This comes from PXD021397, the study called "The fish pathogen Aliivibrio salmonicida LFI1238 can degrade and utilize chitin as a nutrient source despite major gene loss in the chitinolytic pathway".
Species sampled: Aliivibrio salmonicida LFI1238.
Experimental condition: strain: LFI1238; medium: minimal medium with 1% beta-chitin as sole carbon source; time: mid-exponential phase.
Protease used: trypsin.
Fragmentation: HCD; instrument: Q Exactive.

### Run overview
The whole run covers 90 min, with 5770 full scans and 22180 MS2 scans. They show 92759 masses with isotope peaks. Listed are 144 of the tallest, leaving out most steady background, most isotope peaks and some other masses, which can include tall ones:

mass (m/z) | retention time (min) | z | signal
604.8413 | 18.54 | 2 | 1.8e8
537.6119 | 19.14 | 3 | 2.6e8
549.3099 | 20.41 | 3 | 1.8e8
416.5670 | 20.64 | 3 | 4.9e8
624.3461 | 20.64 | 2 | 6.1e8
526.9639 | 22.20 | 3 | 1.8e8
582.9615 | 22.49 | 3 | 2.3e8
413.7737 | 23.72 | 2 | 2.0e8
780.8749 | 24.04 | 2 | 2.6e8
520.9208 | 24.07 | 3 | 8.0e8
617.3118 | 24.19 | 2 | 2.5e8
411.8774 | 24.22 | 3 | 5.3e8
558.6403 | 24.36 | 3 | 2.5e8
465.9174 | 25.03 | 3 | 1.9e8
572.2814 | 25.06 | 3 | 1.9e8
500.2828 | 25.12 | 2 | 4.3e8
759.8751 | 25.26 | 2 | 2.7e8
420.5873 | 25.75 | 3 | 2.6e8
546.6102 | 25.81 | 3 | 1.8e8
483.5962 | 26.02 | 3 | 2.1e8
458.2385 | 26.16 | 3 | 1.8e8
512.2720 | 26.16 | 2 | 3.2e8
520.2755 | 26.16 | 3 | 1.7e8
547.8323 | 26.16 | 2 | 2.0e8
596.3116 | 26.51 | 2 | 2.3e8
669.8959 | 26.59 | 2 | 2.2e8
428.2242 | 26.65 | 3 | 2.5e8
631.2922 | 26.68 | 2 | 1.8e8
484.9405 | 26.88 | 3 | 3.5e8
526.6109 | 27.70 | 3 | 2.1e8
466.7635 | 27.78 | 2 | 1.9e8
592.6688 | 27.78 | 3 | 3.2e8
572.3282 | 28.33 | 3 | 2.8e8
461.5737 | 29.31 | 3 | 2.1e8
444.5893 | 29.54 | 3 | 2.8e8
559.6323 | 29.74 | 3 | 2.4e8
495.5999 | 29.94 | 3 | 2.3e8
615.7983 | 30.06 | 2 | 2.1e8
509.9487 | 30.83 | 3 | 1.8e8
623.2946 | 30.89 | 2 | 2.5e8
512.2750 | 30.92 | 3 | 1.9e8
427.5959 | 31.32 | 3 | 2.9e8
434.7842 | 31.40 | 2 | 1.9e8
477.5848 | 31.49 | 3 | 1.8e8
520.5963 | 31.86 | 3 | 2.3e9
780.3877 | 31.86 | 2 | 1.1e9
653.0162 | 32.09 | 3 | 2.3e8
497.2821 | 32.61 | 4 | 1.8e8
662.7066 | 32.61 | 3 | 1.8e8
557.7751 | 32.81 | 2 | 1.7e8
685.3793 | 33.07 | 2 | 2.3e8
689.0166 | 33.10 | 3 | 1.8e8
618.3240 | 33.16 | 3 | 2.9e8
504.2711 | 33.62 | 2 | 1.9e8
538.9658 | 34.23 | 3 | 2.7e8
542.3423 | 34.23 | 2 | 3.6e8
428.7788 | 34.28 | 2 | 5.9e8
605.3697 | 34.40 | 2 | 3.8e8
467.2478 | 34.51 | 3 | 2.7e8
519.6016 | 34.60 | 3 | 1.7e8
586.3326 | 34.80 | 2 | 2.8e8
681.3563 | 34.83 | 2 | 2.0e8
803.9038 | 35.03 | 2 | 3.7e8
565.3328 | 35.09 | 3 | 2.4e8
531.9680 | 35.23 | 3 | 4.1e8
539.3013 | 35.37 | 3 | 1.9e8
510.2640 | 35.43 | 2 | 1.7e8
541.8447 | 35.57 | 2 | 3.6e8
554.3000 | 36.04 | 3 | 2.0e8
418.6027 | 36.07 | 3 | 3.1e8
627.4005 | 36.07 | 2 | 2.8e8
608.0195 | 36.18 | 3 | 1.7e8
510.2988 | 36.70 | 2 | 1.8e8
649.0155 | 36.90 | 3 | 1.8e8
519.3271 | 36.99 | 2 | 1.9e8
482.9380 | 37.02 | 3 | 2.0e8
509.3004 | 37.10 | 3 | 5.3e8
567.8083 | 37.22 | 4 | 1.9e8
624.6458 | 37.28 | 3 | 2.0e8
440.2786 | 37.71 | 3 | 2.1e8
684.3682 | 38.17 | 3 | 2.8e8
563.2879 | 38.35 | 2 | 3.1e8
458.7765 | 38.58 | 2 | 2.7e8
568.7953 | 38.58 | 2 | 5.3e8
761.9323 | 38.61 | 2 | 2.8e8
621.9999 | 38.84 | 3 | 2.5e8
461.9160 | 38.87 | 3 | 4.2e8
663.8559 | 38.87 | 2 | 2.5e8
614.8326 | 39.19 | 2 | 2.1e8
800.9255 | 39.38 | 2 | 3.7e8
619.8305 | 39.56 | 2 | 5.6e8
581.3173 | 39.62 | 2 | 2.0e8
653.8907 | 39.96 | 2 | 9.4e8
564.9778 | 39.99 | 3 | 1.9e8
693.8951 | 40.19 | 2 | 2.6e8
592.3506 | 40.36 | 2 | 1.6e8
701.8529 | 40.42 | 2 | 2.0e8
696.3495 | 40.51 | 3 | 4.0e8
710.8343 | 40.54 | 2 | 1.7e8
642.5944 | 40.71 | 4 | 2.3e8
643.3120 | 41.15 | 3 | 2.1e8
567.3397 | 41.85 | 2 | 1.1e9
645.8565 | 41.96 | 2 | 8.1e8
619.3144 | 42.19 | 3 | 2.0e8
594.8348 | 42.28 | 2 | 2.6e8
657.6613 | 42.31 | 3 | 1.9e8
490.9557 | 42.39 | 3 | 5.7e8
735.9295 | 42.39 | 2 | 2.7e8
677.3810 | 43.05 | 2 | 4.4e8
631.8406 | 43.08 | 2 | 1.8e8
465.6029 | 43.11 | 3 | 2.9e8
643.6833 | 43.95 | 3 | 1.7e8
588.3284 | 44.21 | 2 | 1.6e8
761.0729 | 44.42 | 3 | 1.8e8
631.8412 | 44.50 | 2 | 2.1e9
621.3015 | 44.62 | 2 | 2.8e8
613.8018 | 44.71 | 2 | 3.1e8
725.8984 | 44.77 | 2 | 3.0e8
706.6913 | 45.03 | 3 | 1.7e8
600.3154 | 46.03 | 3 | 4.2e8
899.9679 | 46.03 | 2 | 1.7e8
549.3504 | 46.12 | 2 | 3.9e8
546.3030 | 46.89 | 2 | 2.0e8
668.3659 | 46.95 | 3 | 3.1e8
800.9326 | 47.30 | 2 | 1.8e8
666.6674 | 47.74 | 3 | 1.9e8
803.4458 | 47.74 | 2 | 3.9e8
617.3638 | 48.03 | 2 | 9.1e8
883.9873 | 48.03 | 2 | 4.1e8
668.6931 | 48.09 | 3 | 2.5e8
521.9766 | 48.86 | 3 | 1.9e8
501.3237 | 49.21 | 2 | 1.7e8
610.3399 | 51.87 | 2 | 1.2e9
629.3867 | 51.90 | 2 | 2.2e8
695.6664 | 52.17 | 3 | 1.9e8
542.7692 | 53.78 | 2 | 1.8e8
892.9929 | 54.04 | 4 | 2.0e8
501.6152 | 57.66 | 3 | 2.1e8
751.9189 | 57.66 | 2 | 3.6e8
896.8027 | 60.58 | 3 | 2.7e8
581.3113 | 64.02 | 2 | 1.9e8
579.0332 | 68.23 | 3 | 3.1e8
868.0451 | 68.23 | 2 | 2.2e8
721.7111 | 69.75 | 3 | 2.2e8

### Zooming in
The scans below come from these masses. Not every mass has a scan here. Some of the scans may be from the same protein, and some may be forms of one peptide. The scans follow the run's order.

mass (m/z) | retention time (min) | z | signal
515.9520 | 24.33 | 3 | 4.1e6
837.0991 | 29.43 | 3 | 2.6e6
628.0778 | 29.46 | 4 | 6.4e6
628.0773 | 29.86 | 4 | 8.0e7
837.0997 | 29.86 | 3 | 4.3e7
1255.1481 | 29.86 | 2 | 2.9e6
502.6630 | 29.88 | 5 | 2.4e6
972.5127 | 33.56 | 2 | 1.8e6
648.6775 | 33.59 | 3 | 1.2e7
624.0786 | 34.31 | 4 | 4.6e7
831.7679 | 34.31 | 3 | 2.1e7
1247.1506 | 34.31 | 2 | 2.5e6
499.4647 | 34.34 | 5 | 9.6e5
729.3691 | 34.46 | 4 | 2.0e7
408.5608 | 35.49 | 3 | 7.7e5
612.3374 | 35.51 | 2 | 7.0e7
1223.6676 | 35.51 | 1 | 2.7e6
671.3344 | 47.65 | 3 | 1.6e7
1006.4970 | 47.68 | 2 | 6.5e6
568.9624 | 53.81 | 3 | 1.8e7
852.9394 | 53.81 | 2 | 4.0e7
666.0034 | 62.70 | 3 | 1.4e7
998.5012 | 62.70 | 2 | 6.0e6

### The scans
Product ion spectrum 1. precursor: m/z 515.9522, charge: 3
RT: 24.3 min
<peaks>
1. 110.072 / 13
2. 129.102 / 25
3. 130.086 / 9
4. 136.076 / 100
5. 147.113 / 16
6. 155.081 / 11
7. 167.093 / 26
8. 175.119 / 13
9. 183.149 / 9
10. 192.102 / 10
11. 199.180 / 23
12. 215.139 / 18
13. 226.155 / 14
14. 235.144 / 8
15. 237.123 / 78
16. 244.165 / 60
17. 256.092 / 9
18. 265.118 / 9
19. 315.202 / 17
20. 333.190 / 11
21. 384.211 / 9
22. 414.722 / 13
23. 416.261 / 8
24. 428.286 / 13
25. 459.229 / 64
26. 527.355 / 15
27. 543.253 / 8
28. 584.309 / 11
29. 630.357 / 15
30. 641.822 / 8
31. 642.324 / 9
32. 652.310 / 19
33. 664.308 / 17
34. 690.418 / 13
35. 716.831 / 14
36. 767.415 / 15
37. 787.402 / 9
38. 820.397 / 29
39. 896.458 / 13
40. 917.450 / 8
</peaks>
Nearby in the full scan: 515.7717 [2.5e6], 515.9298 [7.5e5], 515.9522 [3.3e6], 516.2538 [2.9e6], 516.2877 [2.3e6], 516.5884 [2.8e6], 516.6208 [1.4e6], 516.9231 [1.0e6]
What each peak is: 147.113 = y1, 244.165 = y2, 315.202 = y3, 428.286 = y4, 527.355 = y5, 690.418 = y6, 129.102 = y1-H2O, 130.086 = y1-NH3, 226.155 = y2-H2O, 167.093 = a1, 110.072 = imm(H), 136.076 = imm(Y)
Top candidate: (+57.02)-HKEIGAYYVLAPK
Reliability: less likely, 25%
Other candidates: HK(+57.02)EIGAYYVLAPK, less likely, 25%; H(+57.02)KEIGAYYVLAPK, less likely, 15%
Protein: Phosphotransferase enzyme II, A component (VSAL_II0825, B6ES93), if the peptide is right

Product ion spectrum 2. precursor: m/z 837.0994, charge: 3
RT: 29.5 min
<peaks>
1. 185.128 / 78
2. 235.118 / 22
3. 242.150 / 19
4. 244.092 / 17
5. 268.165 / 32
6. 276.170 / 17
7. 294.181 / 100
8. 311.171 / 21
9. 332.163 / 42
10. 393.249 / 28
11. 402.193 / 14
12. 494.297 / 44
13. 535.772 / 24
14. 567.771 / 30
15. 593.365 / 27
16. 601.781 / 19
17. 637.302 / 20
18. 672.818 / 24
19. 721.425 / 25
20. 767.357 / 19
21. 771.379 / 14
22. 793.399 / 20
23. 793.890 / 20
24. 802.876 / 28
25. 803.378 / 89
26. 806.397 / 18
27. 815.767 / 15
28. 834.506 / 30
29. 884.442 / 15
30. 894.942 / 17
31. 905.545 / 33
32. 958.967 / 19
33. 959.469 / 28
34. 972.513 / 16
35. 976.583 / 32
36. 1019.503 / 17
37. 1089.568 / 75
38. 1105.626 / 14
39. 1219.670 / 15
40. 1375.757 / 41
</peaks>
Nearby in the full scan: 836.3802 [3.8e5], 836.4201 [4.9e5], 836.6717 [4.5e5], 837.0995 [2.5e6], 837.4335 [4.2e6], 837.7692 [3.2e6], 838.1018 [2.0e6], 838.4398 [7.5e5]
What each peak is: 294.181 = y2, 393.249 = y3, 494.297 = y4, 593.365 = y5, 721.425 = y6, 834.506 = y7, 905.545 = y8, 976.583 = y9, 1105.626 = y10, 1219.670 = y11, 1375.757 = y13, 972.513 = y18^2, 1089.568 = y20^2, 185.128 = b2, 332.163 = b3, 1019.503 = b9, 567.771 = b10^2, 767.357 = b14^2, 802.876 = b15^2, 894.942 = b17^2, 958.967 = b18^2, 276.170 = y2-H2O, 268.165 = b3-CH4SO, 815.767 = precursor-CH4SO^3, 235.118 = int PH, 242.150 = int LQ, 244.092 = int NE, 959.469 = b18^2 iso1
Top candidate: IAM(+15.99)PHARPEDGVNEAALQVTVFK
Reliability: almost certain, 99%
Other candidates: none
Protein: Phosphotransferase enzyme II, A component (VSAL_II0825, B6ES93)

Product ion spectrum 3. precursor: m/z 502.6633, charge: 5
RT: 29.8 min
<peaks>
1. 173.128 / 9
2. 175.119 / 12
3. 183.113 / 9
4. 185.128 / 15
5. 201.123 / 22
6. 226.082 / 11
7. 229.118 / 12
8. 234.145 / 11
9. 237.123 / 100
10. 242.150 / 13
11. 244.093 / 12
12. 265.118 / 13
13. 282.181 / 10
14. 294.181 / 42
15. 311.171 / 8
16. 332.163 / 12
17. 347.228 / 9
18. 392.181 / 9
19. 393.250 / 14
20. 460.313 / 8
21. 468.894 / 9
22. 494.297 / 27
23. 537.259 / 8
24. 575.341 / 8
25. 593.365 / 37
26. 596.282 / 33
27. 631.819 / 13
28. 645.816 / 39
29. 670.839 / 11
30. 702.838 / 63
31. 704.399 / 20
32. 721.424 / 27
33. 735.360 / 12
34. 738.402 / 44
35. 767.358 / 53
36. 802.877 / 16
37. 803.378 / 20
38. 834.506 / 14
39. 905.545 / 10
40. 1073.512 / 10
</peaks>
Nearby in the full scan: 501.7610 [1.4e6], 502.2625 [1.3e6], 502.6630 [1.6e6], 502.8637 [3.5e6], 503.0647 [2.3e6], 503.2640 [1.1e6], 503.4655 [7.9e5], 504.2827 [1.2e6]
The same neutral mass as scan 2, at another charge and at about the same time. Recurring here: that scan's b15^2, y2, y3, y4, y5, y6, y7 and y8.
What each peak is: 294.181 = y2, 393.250 = y3, 494.297 = y4, 593.365 = y5, 721.424 = y6, 834.506 = y7, 905.545 = y8, 185.128 = b2, 332.163 = b3, 596.282 = b11^2, 645.816 = b12^2, 702.838 = b13^2, 468.894 = b13^3, 767.358 = b14^2, 802.877 = b15^2, 704.399 = y6-NH3, 173.128 = int VT-CO, 183.113 = int VT-H2O, 201.123 = int VT, 226.082 = int NE-H2O, 242.150 = int LQ, 244.093 = int NE, 803.378 = b15^2 iso1
Top candidate: IAM(+15.99)PHARPEDGVNEAALQVTVFK
Reliability: almost certain, 99%
Other candidates: none
Protein: Phosphotransferase enzyme II, A component (VSAL_II0825, B6ES93)

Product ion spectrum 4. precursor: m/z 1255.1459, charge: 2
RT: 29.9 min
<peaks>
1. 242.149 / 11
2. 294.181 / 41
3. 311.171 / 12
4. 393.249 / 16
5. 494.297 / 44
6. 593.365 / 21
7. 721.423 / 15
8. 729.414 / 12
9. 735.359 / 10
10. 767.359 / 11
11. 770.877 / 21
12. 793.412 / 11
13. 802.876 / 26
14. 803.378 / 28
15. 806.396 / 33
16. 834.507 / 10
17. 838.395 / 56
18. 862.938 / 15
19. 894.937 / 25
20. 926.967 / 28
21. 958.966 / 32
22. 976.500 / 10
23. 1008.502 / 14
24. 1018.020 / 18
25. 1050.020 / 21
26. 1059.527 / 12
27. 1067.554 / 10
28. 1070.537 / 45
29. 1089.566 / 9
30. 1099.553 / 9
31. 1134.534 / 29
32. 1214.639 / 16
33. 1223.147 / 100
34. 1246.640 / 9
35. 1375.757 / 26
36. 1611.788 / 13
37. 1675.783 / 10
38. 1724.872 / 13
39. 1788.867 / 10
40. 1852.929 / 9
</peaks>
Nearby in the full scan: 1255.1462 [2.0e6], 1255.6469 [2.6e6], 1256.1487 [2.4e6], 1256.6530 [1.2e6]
Same neutral mass as scan 2, in a different charge state and at about the same time. The peaks in common include scan 2's y2, y3, y4, y5, y6, y7, y13 and y20^2.
What each peak is: 294.181 = y2, 393.249 = y3, 494.297 = y4, 593.365 = y5, 721.423 = y6, 834.507 = y7, 1375.757 = y13, 1089.566 = y20^2, 793.412 = b7, 1134.534 = b10, 767.359 = b14^2, 802.876 = b15^2, 1675.783 = b16, 838.395 = b16^2, 1788.867 = b17, 894.937 = b17^2, 958.966 = b18^2, 1008.502 = b19^2, 729.414 = b7-CH4SO, 1070.537 = b10-CH4SO, 1611.788 = b16-CH4SO, 1724.872 = b17-CH4SO, 1852.929 = b18-CH4SO, 1050.020 = b20-H2O^2, 1099.553 = b21-H2O^2, 1223.147 = precursor-CH4SO^2, 1246.640 = precursor-NH3^2, 242.149 = int LQ, 803.378 = b15^2 iso1
Top candidate: IAM(+15.99)PHARPEDGVNEAALQVTVFK
Reliability: almost certain, 99%
Other candidates: none
Protein: Phosphotransferase enzyme II, A component (VSAL_II0825, B6ES93)

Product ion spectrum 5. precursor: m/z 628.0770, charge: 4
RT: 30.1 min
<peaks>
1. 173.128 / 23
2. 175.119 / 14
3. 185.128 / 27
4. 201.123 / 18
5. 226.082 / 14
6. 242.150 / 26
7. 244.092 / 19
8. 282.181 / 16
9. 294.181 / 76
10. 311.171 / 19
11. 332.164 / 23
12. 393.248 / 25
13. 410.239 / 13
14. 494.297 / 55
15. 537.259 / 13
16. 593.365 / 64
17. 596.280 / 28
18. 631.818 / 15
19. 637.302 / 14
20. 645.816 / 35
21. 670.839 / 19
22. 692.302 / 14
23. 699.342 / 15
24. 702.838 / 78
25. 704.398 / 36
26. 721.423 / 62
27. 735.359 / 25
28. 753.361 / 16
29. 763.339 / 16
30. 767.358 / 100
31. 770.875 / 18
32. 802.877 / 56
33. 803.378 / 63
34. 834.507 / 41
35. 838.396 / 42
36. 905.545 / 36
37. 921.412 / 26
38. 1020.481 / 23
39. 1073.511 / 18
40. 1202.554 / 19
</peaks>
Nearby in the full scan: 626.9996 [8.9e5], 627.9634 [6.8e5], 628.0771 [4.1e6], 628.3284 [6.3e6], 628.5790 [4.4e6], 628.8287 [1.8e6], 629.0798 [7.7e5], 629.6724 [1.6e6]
Same neutral mass as scan 3, at another charge and at about the same time. Shared peaks include that scan's b15^2, y2, y3, y4, y5, y6, y7 and y8.
What each peak is: 294.181 = y2, 393.248 = y3, 494.297 = y4, 593.365 = y5, 721.423 = y6, 834.507 = y7, 905.545 = y8, 185.128 = b2, 332.164 = b3, 596.280 = b11^2, 645.816 = b12^2, 702.838 = b13^2, 767.358 = b14^2, 802.877 = b15^2, 838.396 = b16^2, 704.398 = y6-NH3, 173.128 = int VT-CO, 201.123 = int VT, 226.082 = int NE-H2O, 242.150 = int LQ, 244.092 = int NE, 803.378 = b15^2 iso1
Top candidate: IAM(+15.99)PHARPEDGVNEAALQVTVFK
Reliability: almost certain, 99%
Other candidates: none
Protein: Phosphotransferase enzyme II, A component (VSAL_II0825, B6ES93)

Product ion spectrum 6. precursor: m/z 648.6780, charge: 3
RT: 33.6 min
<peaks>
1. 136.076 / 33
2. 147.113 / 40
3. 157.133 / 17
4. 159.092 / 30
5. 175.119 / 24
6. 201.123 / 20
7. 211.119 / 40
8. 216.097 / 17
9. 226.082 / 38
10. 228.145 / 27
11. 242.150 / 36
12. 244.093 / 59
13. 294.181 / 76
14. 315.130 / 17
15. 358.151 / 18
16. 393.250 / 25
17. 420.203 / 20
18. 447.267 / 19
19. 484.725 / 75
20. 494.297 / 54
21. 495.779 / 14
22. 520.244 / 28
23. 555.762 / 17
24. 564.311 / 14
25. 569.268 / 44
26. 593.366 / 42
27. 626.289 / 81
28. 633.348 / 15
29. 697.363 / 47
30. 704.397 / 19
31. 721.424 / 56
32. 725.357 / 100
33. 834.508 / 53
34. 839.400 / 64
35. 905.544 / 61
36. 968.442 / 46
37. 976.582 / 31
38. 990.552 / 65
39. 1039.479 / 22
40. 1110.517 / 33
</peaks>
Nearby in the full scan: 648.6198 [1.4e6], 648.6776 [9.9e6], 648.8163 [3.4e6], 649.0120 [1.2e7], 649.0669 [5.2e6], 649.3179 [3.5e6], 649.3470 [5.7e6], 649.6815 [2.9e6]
Against scan 2, this peptide measures about 565.26 Da lighter. The peaks in common include scan 2's y2, y3, y4, y5, y6, y7, y8 and y9. Shifted by that mass, divided by the ion's charge: scan 2's b14^2 to 484.725 (b9^2 here), b15^2 to 520.244 (b10^2 here).
What each peak is: 147.113 = y1, 294.181 = y2, 393.250 = y3, 494.297 = y4, 593.366 = y5, 721.424 = y6, 834.508 = y7, 905.544 = y8, 976.582 = y9, 228.145 = b2, 569.268 = b5, 626.289 = b6, 725.357 = b7, 839.400 = b8, 420.203 = b8^2, 968.442 = b9, 484.725 = b9^2, 1039.479 = b10, 520.244 = b10^2, 1110.517 = b11, 555.762 = b11^2, 704.397 = y6-NH3, 211.119 = b2-NH3, 697.363 = a7, 201.123 = int VT, 216.097 = int NE-CO, 226.082 = int NE-H2O, 242.150 = int LQ, 244.093 = int NE, 315.130 = int NEA
Top candidate: ARPEDGVNEAALQVTVFK
Reliability: almost certain, 99%
Other candidates: none
Protein: Phosphotransferase enzyme II, A component (VSAL_II0825, B6ES93)

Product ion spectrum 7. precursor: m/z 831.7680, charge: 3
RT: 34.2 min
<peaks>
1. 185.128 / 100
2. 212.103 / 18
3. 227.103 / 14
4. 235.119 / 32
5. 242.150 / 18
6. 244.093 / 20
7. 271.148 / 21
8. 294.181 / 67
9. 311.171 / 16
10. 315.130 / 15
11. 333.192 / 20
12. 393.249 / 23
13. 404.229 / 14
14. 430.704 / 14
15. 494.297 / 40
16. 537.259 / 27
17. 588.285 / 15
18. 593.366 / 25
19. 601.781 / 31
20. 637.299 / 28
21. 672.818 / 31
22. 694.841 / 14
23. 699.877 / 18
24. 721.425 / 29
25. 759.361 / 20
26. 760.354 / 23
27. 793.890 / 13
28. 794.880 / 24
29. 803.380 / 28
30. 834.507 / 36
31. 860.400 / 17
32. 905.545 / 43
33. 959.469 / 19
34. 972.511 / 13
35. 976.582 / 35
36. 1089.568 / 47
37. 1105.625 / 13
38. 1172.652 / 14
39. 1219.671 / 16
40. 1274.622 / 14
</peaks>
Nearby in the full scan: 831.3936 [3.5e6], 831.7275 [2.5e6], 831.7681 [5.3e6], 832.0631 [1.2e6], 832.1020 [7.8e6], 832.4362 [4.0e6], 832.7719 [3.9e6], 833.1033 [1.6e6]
Compared with scan 2, this peptide measures about 15.99 Da lighter. Shared peaks include scan 2's y6, y7, y8, y9, y10, y11, y18^2 and y20^2. Moved by the same mass, divided by the ion's charge: that scan's b14^2 to 759.361, b15^2 to 794.880.
What each peak is: 294.181 = y2, 393.249 = y3, 494.297 = y4, 593.366 = y5, 721.425 = y6, 834.507 = y7, 905.545 = y8, 976.582 = y9, 1105.625 = y10, 1219.671 = y11, 972.511 = y18^2, 1089.568 = y20^2, 185.128 = b2, 588.285 = b11^2, 1274.622 = b12, 694.841 = b13^2, 759.361 = b14^2, 794.880 = b15^2, 227.103 = int PE, 235.119 = int PH, 242.150 = int LQ, 244.093 = int NE, 315.130 = int NEA
Top candidate: IAMPHARPEDGVNEAALQVTVFK
Reliability: almost certain, 99%
Other candidates: none
Protein: Phosphotransferase enzyme II, A component (VSAL_II0825, B6ES93)

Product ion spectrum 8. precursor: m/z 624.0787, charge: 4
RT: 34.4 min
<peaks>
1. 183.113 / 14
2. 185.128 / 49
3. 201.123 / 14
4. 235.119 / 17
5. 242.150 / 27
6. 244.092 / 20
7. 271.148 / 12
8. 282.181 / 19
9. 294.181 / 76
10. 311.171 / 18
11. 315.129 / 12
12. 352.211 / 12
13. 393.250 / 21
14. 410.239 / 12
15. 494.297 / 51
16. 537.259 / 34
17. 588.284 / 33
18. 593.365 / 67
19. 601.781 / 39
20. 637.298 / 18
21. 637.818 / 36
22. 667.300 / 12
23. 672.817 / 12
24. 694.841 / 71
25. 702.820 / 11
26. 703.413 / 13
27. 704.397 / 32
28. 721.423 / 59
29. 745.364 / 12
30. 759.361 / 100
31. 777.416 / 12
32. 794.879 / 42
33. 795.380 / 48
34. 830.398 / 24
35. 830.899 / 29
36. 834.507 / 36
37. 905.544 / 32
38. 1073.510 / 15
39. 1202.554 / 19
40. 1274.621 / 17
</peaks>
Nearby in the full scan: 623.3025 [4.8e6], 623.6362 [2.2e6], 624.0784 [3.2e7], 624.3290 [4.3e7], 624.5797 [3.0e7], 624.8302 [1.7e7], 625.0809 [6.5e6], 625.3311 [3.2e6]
Same neutral mass as scan 7, in a different charge state and at about the same time. Recurring here: that scan's b15^2, y2, y3, y4, y5, y6, y7 and y8.
What each peak is: 294.181 = y2, 393.250 = y3, 494.297 = y4, 593.365 = y5, 721.423 = y6, 834.507 = y7, 905.544 = y8, 185.128 = b2, 777.416 = b7, 588.284 = b11^2, 1274.621 = b12, 637.818 = b12^2, 694.841 = b13^2, 759.361 = b14^2, 794.879 = b15^2, 830.398 = b16^2, 703.413 = y6-H2O, 704.397 = y6-NH3, 352.211 = y6-H2O^2, 183.113 = int VT-H2O, 201.123 = int VT, 235.119 = int PH, 242.150 = int LQ, 244.092 = int NE, 315.129 = int NEA, 795.380 = b15^2 iso1, 830.899 = b16^2 iso1
Top candidate: IAMPHARPEDGVNEAALQVTVFK
Reliability: almost certain, 99%
Other candidates: none
Protein: Phosphotransferase enzyme II, A component (VSAL_II0825, B6ES93)

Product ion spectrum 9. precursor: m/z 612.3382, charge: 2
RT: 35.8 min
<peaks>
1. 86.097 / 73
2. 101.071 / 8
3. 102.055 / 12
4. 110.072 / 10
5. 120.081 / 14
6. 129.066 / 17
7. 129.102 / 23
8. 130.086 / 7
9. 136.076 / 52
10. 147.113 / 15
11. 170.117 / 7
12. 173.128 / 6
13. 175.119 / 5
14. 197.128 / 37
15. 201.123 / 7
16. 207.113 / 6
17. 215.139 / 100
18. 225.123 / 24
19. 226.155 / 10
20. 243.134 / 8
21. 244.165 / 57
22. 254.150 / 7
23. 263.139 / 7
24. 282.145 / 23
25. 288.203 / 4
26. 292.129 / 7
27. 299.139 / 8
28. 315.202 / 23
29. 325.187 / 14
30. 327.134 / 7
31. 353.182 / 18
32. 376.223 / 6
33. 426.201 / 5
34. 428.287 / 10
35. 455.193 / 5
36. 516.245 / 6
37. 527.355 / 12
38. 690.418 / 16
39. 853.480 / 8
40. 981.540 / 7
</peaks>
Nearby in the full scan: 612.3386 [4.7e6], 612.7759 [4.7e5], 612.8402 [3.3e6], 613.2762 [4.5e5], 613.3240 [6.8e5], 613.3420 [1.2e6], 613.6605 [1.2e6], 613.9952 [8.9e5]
What each peak is: 147.113 = y1, 244.165 = y2, 315.202 = y3, 428.287 = y4, 527.355 = y5, 690.418 = y6, 853.480 = y7, 981.540 = y9, 243.134 = b2, 129.102 = y1-H2O, 130.086 = y1-NH3, 226.155 = y2-H2O, 225.123 = b2-H2O, 282.145 = b3-H2O, 353.182 = b4-H2O, 516.245 = b5-H2O, 102.055 = a1, 215.139 = a2, 101.071 = int GA-CO, 129.066 = int GA, 263.139 = int YV, 292.129 = int GAY, 299.139 = int YY-CO, 327.134 = int YY, 376.223 = int YVL, 426.201 = int YYV, 455.193 = int GAYY, 86.097 = imm(L/I), 136.076 = imm(Y)
Top candidate: EIGAYYVLAPK
Reliability: almost certain, 99%
Other candidates: none
Protein: Phosphotransferase enzyme II, A component (VSAL_II0825, B6ES93)

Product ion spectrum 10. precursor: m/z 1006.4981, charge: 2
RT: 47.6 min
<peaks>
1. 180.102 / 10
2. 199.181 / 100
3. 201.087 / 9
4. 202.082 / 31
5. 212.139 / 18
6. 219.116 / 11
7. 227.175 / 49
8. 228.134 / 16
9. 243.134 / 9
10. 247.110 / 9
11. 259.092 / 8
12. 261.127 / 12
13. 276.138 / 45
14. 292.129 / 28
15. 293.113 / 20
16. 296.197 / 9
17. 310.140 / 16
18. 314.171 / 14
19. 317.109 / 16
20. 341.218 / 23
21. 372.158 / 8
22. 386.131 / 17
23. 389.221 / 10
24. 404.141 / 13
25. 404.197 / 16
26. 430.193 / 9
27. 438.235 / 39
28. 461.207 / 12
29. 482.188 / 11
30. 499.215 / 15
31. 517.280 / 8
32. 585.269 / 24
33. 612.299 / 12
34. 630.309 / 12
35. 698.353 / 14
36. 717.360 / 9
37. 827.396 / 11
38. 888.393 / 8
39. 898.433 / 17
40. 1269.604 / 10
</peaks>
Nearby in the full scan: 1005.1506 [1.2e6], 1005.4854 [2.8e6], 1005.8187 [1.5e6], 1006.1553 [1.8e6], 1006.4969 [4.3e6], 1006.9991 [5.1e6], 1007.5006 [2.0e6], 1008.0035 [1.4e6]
What each peak is: 310.140 = y2, 438.235 = y3, 585.269 = y4, 698.353 = y5, 827.396 = y6, 898.433 = y7, 1269.604 = y10, 227.175 = b2, 341.218 = b3, 630.309 = b6, 292.129 = y2-H2O, 293.113 = y2-NH3, 612.299 = b6-H2O, 199.181 = a2, 201.087 = int AE, 202.082 = int NS, 228.134 = int IN, 243.134 = int IE, 259.092 = int EE, 261.127 = int IM(+15.99), 276.138 = int M(+15.99)K, 314.171 = int EIA, 317.109 = int NSD, 389.221 = int IM(+15.99)K, 404.141 = int NSDS, 404.197 = int M(+15.99)KQ, 430.193 = int INSD, 461.207 = int AEIM(+15.99), 517.280 = int IM(+15.99)KQ
Top candidate: IINSDSIEEIAEIM(+15.99)KQY
Reliability: almost certain, 99%
Other candidates: none
Protein: Phosphotransferase enzyme II, A component (VSAL_II0825, B6ES93)

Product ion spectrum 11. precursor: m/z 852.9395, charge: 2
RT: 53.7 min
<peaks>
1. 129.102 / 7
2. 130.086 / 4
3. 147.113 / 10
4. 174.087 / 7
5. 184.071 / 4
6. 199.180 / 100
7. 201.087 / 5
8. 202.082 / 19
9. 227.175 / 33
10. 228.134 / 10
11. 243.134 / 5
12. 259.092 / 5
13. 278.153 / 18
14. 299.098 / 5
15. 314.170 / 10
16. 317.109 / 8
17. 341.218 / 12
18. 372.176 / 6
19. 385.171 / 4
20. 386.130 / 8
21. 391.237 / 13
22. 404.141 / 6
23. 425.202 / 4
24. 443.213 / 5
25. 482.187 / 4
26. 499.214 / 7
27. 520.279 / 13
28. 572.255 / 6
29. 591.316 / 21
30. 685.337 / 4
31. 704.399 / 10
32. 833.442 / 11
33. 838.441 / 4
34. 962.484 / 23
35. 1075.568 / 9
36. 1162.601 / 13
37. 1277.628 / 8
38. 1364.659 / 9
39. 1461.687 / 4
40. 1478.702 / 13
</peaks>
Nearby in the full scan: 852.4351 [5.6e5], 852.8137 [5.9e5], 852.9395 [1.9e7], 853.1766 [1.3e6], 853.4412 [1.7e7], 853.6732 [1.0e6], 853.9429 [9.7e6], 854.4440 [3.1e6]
Against scan 10, this peptide measures about 307.12 Da lighter. The peaks in common include scan 10's b2 and b3. Shifted by that mass: that scan's y4 to 278.153 (y2 here), y5 to 391.237 (y3 here), y6 to 520.279 (y4 here), y7 to 591.316 (y5 here), y10 to 962.484 (y8 here).
What each peak is: 147.113 = y1, 278.153 = y2, 391.237 = y3, 520.279 = y4, 591.316 = y5, 704.399 = y6, 833.442 = y7, 962.484 = y8, 1075.568 = y9, 1162.601 = y10, 1277.628 = y11, 1364.659 = y12, 1478.702 = y13, 227.175 = b2, 341.218 = b3, 129.102 = y1-H2O, 130.086 = y1-NH3, 1461.687 = y13-NH3, 199.180 = a2, 174.087 = int NS-CO, 184.071 = int NS-H2O, 201.087 = int AE, 202.082 = int NS, 228.134 = int IN, 243.134 = int IE, 259.092 = int EE, 299.098 = int NSD-H2O, 314.170 = int EIA, 317.109 = int NSD, 372.176 = int IEE, 404.141 = int NSDS, 443.213 = int EEIA
Top candidate: IINSDSIEEIAEIMK
Reliability: almost certain, 99%
Other candidates: none
Protein: Phosphotransferase enzyme II, A component (VSAL_II0825, B6ES93)

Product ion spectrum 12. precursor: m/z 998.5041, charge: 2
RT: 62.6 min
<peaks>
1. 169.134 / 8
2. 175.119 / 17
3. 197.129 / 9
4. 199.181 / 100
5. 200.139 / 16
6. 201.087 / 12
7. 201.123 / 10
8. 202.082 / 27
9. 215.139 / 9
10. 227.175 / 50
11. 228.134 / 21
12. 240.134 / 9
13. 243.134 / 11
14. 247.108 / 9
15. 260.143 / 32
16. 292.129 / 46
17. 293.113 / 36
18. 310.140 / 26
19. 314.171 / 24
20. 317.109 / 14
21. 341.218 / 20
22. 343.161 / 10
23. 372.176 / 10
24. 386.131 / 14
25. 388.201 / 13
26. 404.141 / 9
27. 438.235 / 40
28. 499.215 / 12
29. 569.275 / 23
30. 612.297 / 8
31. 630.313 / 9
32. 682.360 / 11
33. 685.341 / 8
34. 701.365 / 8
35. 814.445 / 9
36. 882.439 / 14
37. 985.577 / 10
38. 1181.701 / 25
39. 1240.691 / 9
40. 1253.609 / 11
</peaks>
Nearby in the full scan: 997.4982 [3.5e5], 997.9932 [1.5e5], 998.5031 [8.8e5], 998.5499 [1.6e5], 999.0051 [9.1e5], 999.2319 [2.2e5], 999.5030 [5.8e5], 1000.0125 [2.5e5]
Against scan 10, the neutral mass is about 15.99 Da lighter. Shared peaks include that scan's b2, b3, b6, y2 and y3. Shifted by that mass: scan 10's y4 to 569.275, y5 to 682.360, y7 to 882.439, y10 to 1253.609.
What each peak is: 310.140 = y2, 438.235 = y3, 569.275 = y4, 682.360 = y5, 882.439 = y7, 1253.609 = y10, 227.175 = b2, 341.218 = b3, 630.313 = b6, 292.129 = y2-H2O, 293.113 = y2-NH3, 612.297 = b6-H2O, 199.181 = a2, 200.139 = int IN-CO, 201.087 = int AE, 201.123 = int SI, 202.082 = int NS, 215.139 = int IE-CO, 228.134 = int IN, 243.134 = int IE, 260.143 = int MK, 314.171 = int EIA, 317.109 = int NSD, 372.176 = int IEE, 388.201 = int MKQ, 404.141 = int NSDS
Top candidate: IINSDSIEEIAEIMKQY
Reliability: almost certain, 99%
Other candidates: none
Protein: Phosphotransferase enzyme II, A component (VSAL_II0825, B6ES93)

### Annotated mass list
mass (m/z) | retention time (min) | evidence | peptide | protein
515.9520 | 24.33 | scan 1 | (+57.02)-HKEIGAYYVLAPK (only a guess) | Phosphotransferase enzyme II, A component (B6ES93), if the peptide is right
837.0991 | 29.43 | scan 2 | IAM(+15.99)PHARPEDGVNEAALQVTVFK | Phosphotransferase enzyme II, A component (B6ES93)
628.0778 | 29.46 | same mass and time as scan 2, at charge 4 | IAM(+15.99)PHARPEDGVNEAALQVTVFK | Phosphotransferase enzyme II, A component (B6ES93)
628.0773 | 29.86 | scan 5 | IAM(+15.99)PHARPEDGVNEAALQVTVFK | Phosphotransferase enzyme II, A component (B6ES93)
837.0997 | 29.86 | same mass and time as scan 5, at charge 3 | IAM(+15.99)PHARPEDGVNEAALQVTVFK | Phosphotransferase enzyme II, A component (B6ES93)
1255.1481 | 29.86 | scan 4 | IAM(+15.99)PHARPEDGVNEAALQVTVFK | Phosphotransferase enzyme II, A component (B6ES93)
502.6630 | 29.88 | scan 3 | IAM(+15.99)PHARPEDGVNEAALQVTVFK | Phosphotransferase enzyme II, A component (B6ES93)
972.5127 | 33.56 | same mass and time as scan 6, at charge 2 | ARPEDGVNEAALQVTVFK | Phosphotransferase enzyme II, A component (B6ES93)
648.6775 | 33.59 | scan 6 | ARPEDGVNEAALQVTVFK | Phosphotransferase enzyme II, A component (B6ES93)
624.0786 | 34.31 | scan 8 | IAMPHARPEDGVNEAALQVTVFK | Phosphotransferase enzyme II, A component (B6ES93)
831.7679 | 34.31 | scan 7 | IAMPHARPEDGVNEAALQVTVFK | Phosphotransferase enzyme II, A component (B6ES93)
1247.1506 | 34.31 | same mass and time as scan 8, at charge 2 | IAMPHARPEDGVNEAALQVTVFK | Phosphotransferase enzyme II, A component (B6ES93)
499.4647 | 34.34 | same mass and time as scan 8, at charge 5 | IAMPHARPEDGVNEAALQVTVFK | Phosphotransferase enzyme II, A component (B6ES93)
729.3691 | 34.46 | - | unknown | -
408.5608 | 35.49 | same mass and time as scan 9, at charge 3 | EIGAYYVLAPK | Phosphotransferase enzyme II, A component (B6ES93)
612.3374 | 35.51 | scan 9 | EIGAYYVLAPK | Phosphotransferase enzyme II, A component (B6ES93)
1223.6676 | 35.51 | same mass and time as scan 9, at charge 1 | EIGAYYVLAPK | Phosphotransferase enzyme II, A component (B6ES93)
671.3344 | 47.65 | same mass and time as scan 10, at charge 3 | IINSDSIEEIAEIM(+15.99)KQY | Phosphotransferase enzyme II, A component (B6ES93)
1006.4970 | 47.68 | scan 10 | IINSDSIEEIAEIM(+15.99)KQY | Phosphotransferase enzyme II, A component (B6ES93)
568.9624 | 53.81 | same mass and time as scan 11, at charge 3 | IINSDSIEEIAEIMK | Phosphotransferase enzyme II, A component (B6ES93)
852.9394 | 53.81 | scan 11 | IINSDSIEEIAEIMK | Phosphotransferase enzyme II, A component (B6ES93)
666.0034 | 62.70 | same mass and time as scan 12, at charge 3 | IINSDSIEEIAEIMKQY | Phosphotransferase enzyme II, A component (B6ES93)
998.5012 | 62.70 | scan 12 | IINSDSIEEIAEIMKQY | Phosphotransferase enzyme II, A component (B6ES93)

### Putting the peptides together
- Scans 2, 3, 4, 5, 6, 7, 8, 9, 10, 11 and 12: 5 peptides of Phosphotransferase enzyme II, A component (VSAL_II0825, B6ES93). These scans cover residues 53-86 and 133-149 of its 149 residues. Scan 1 may belong here too.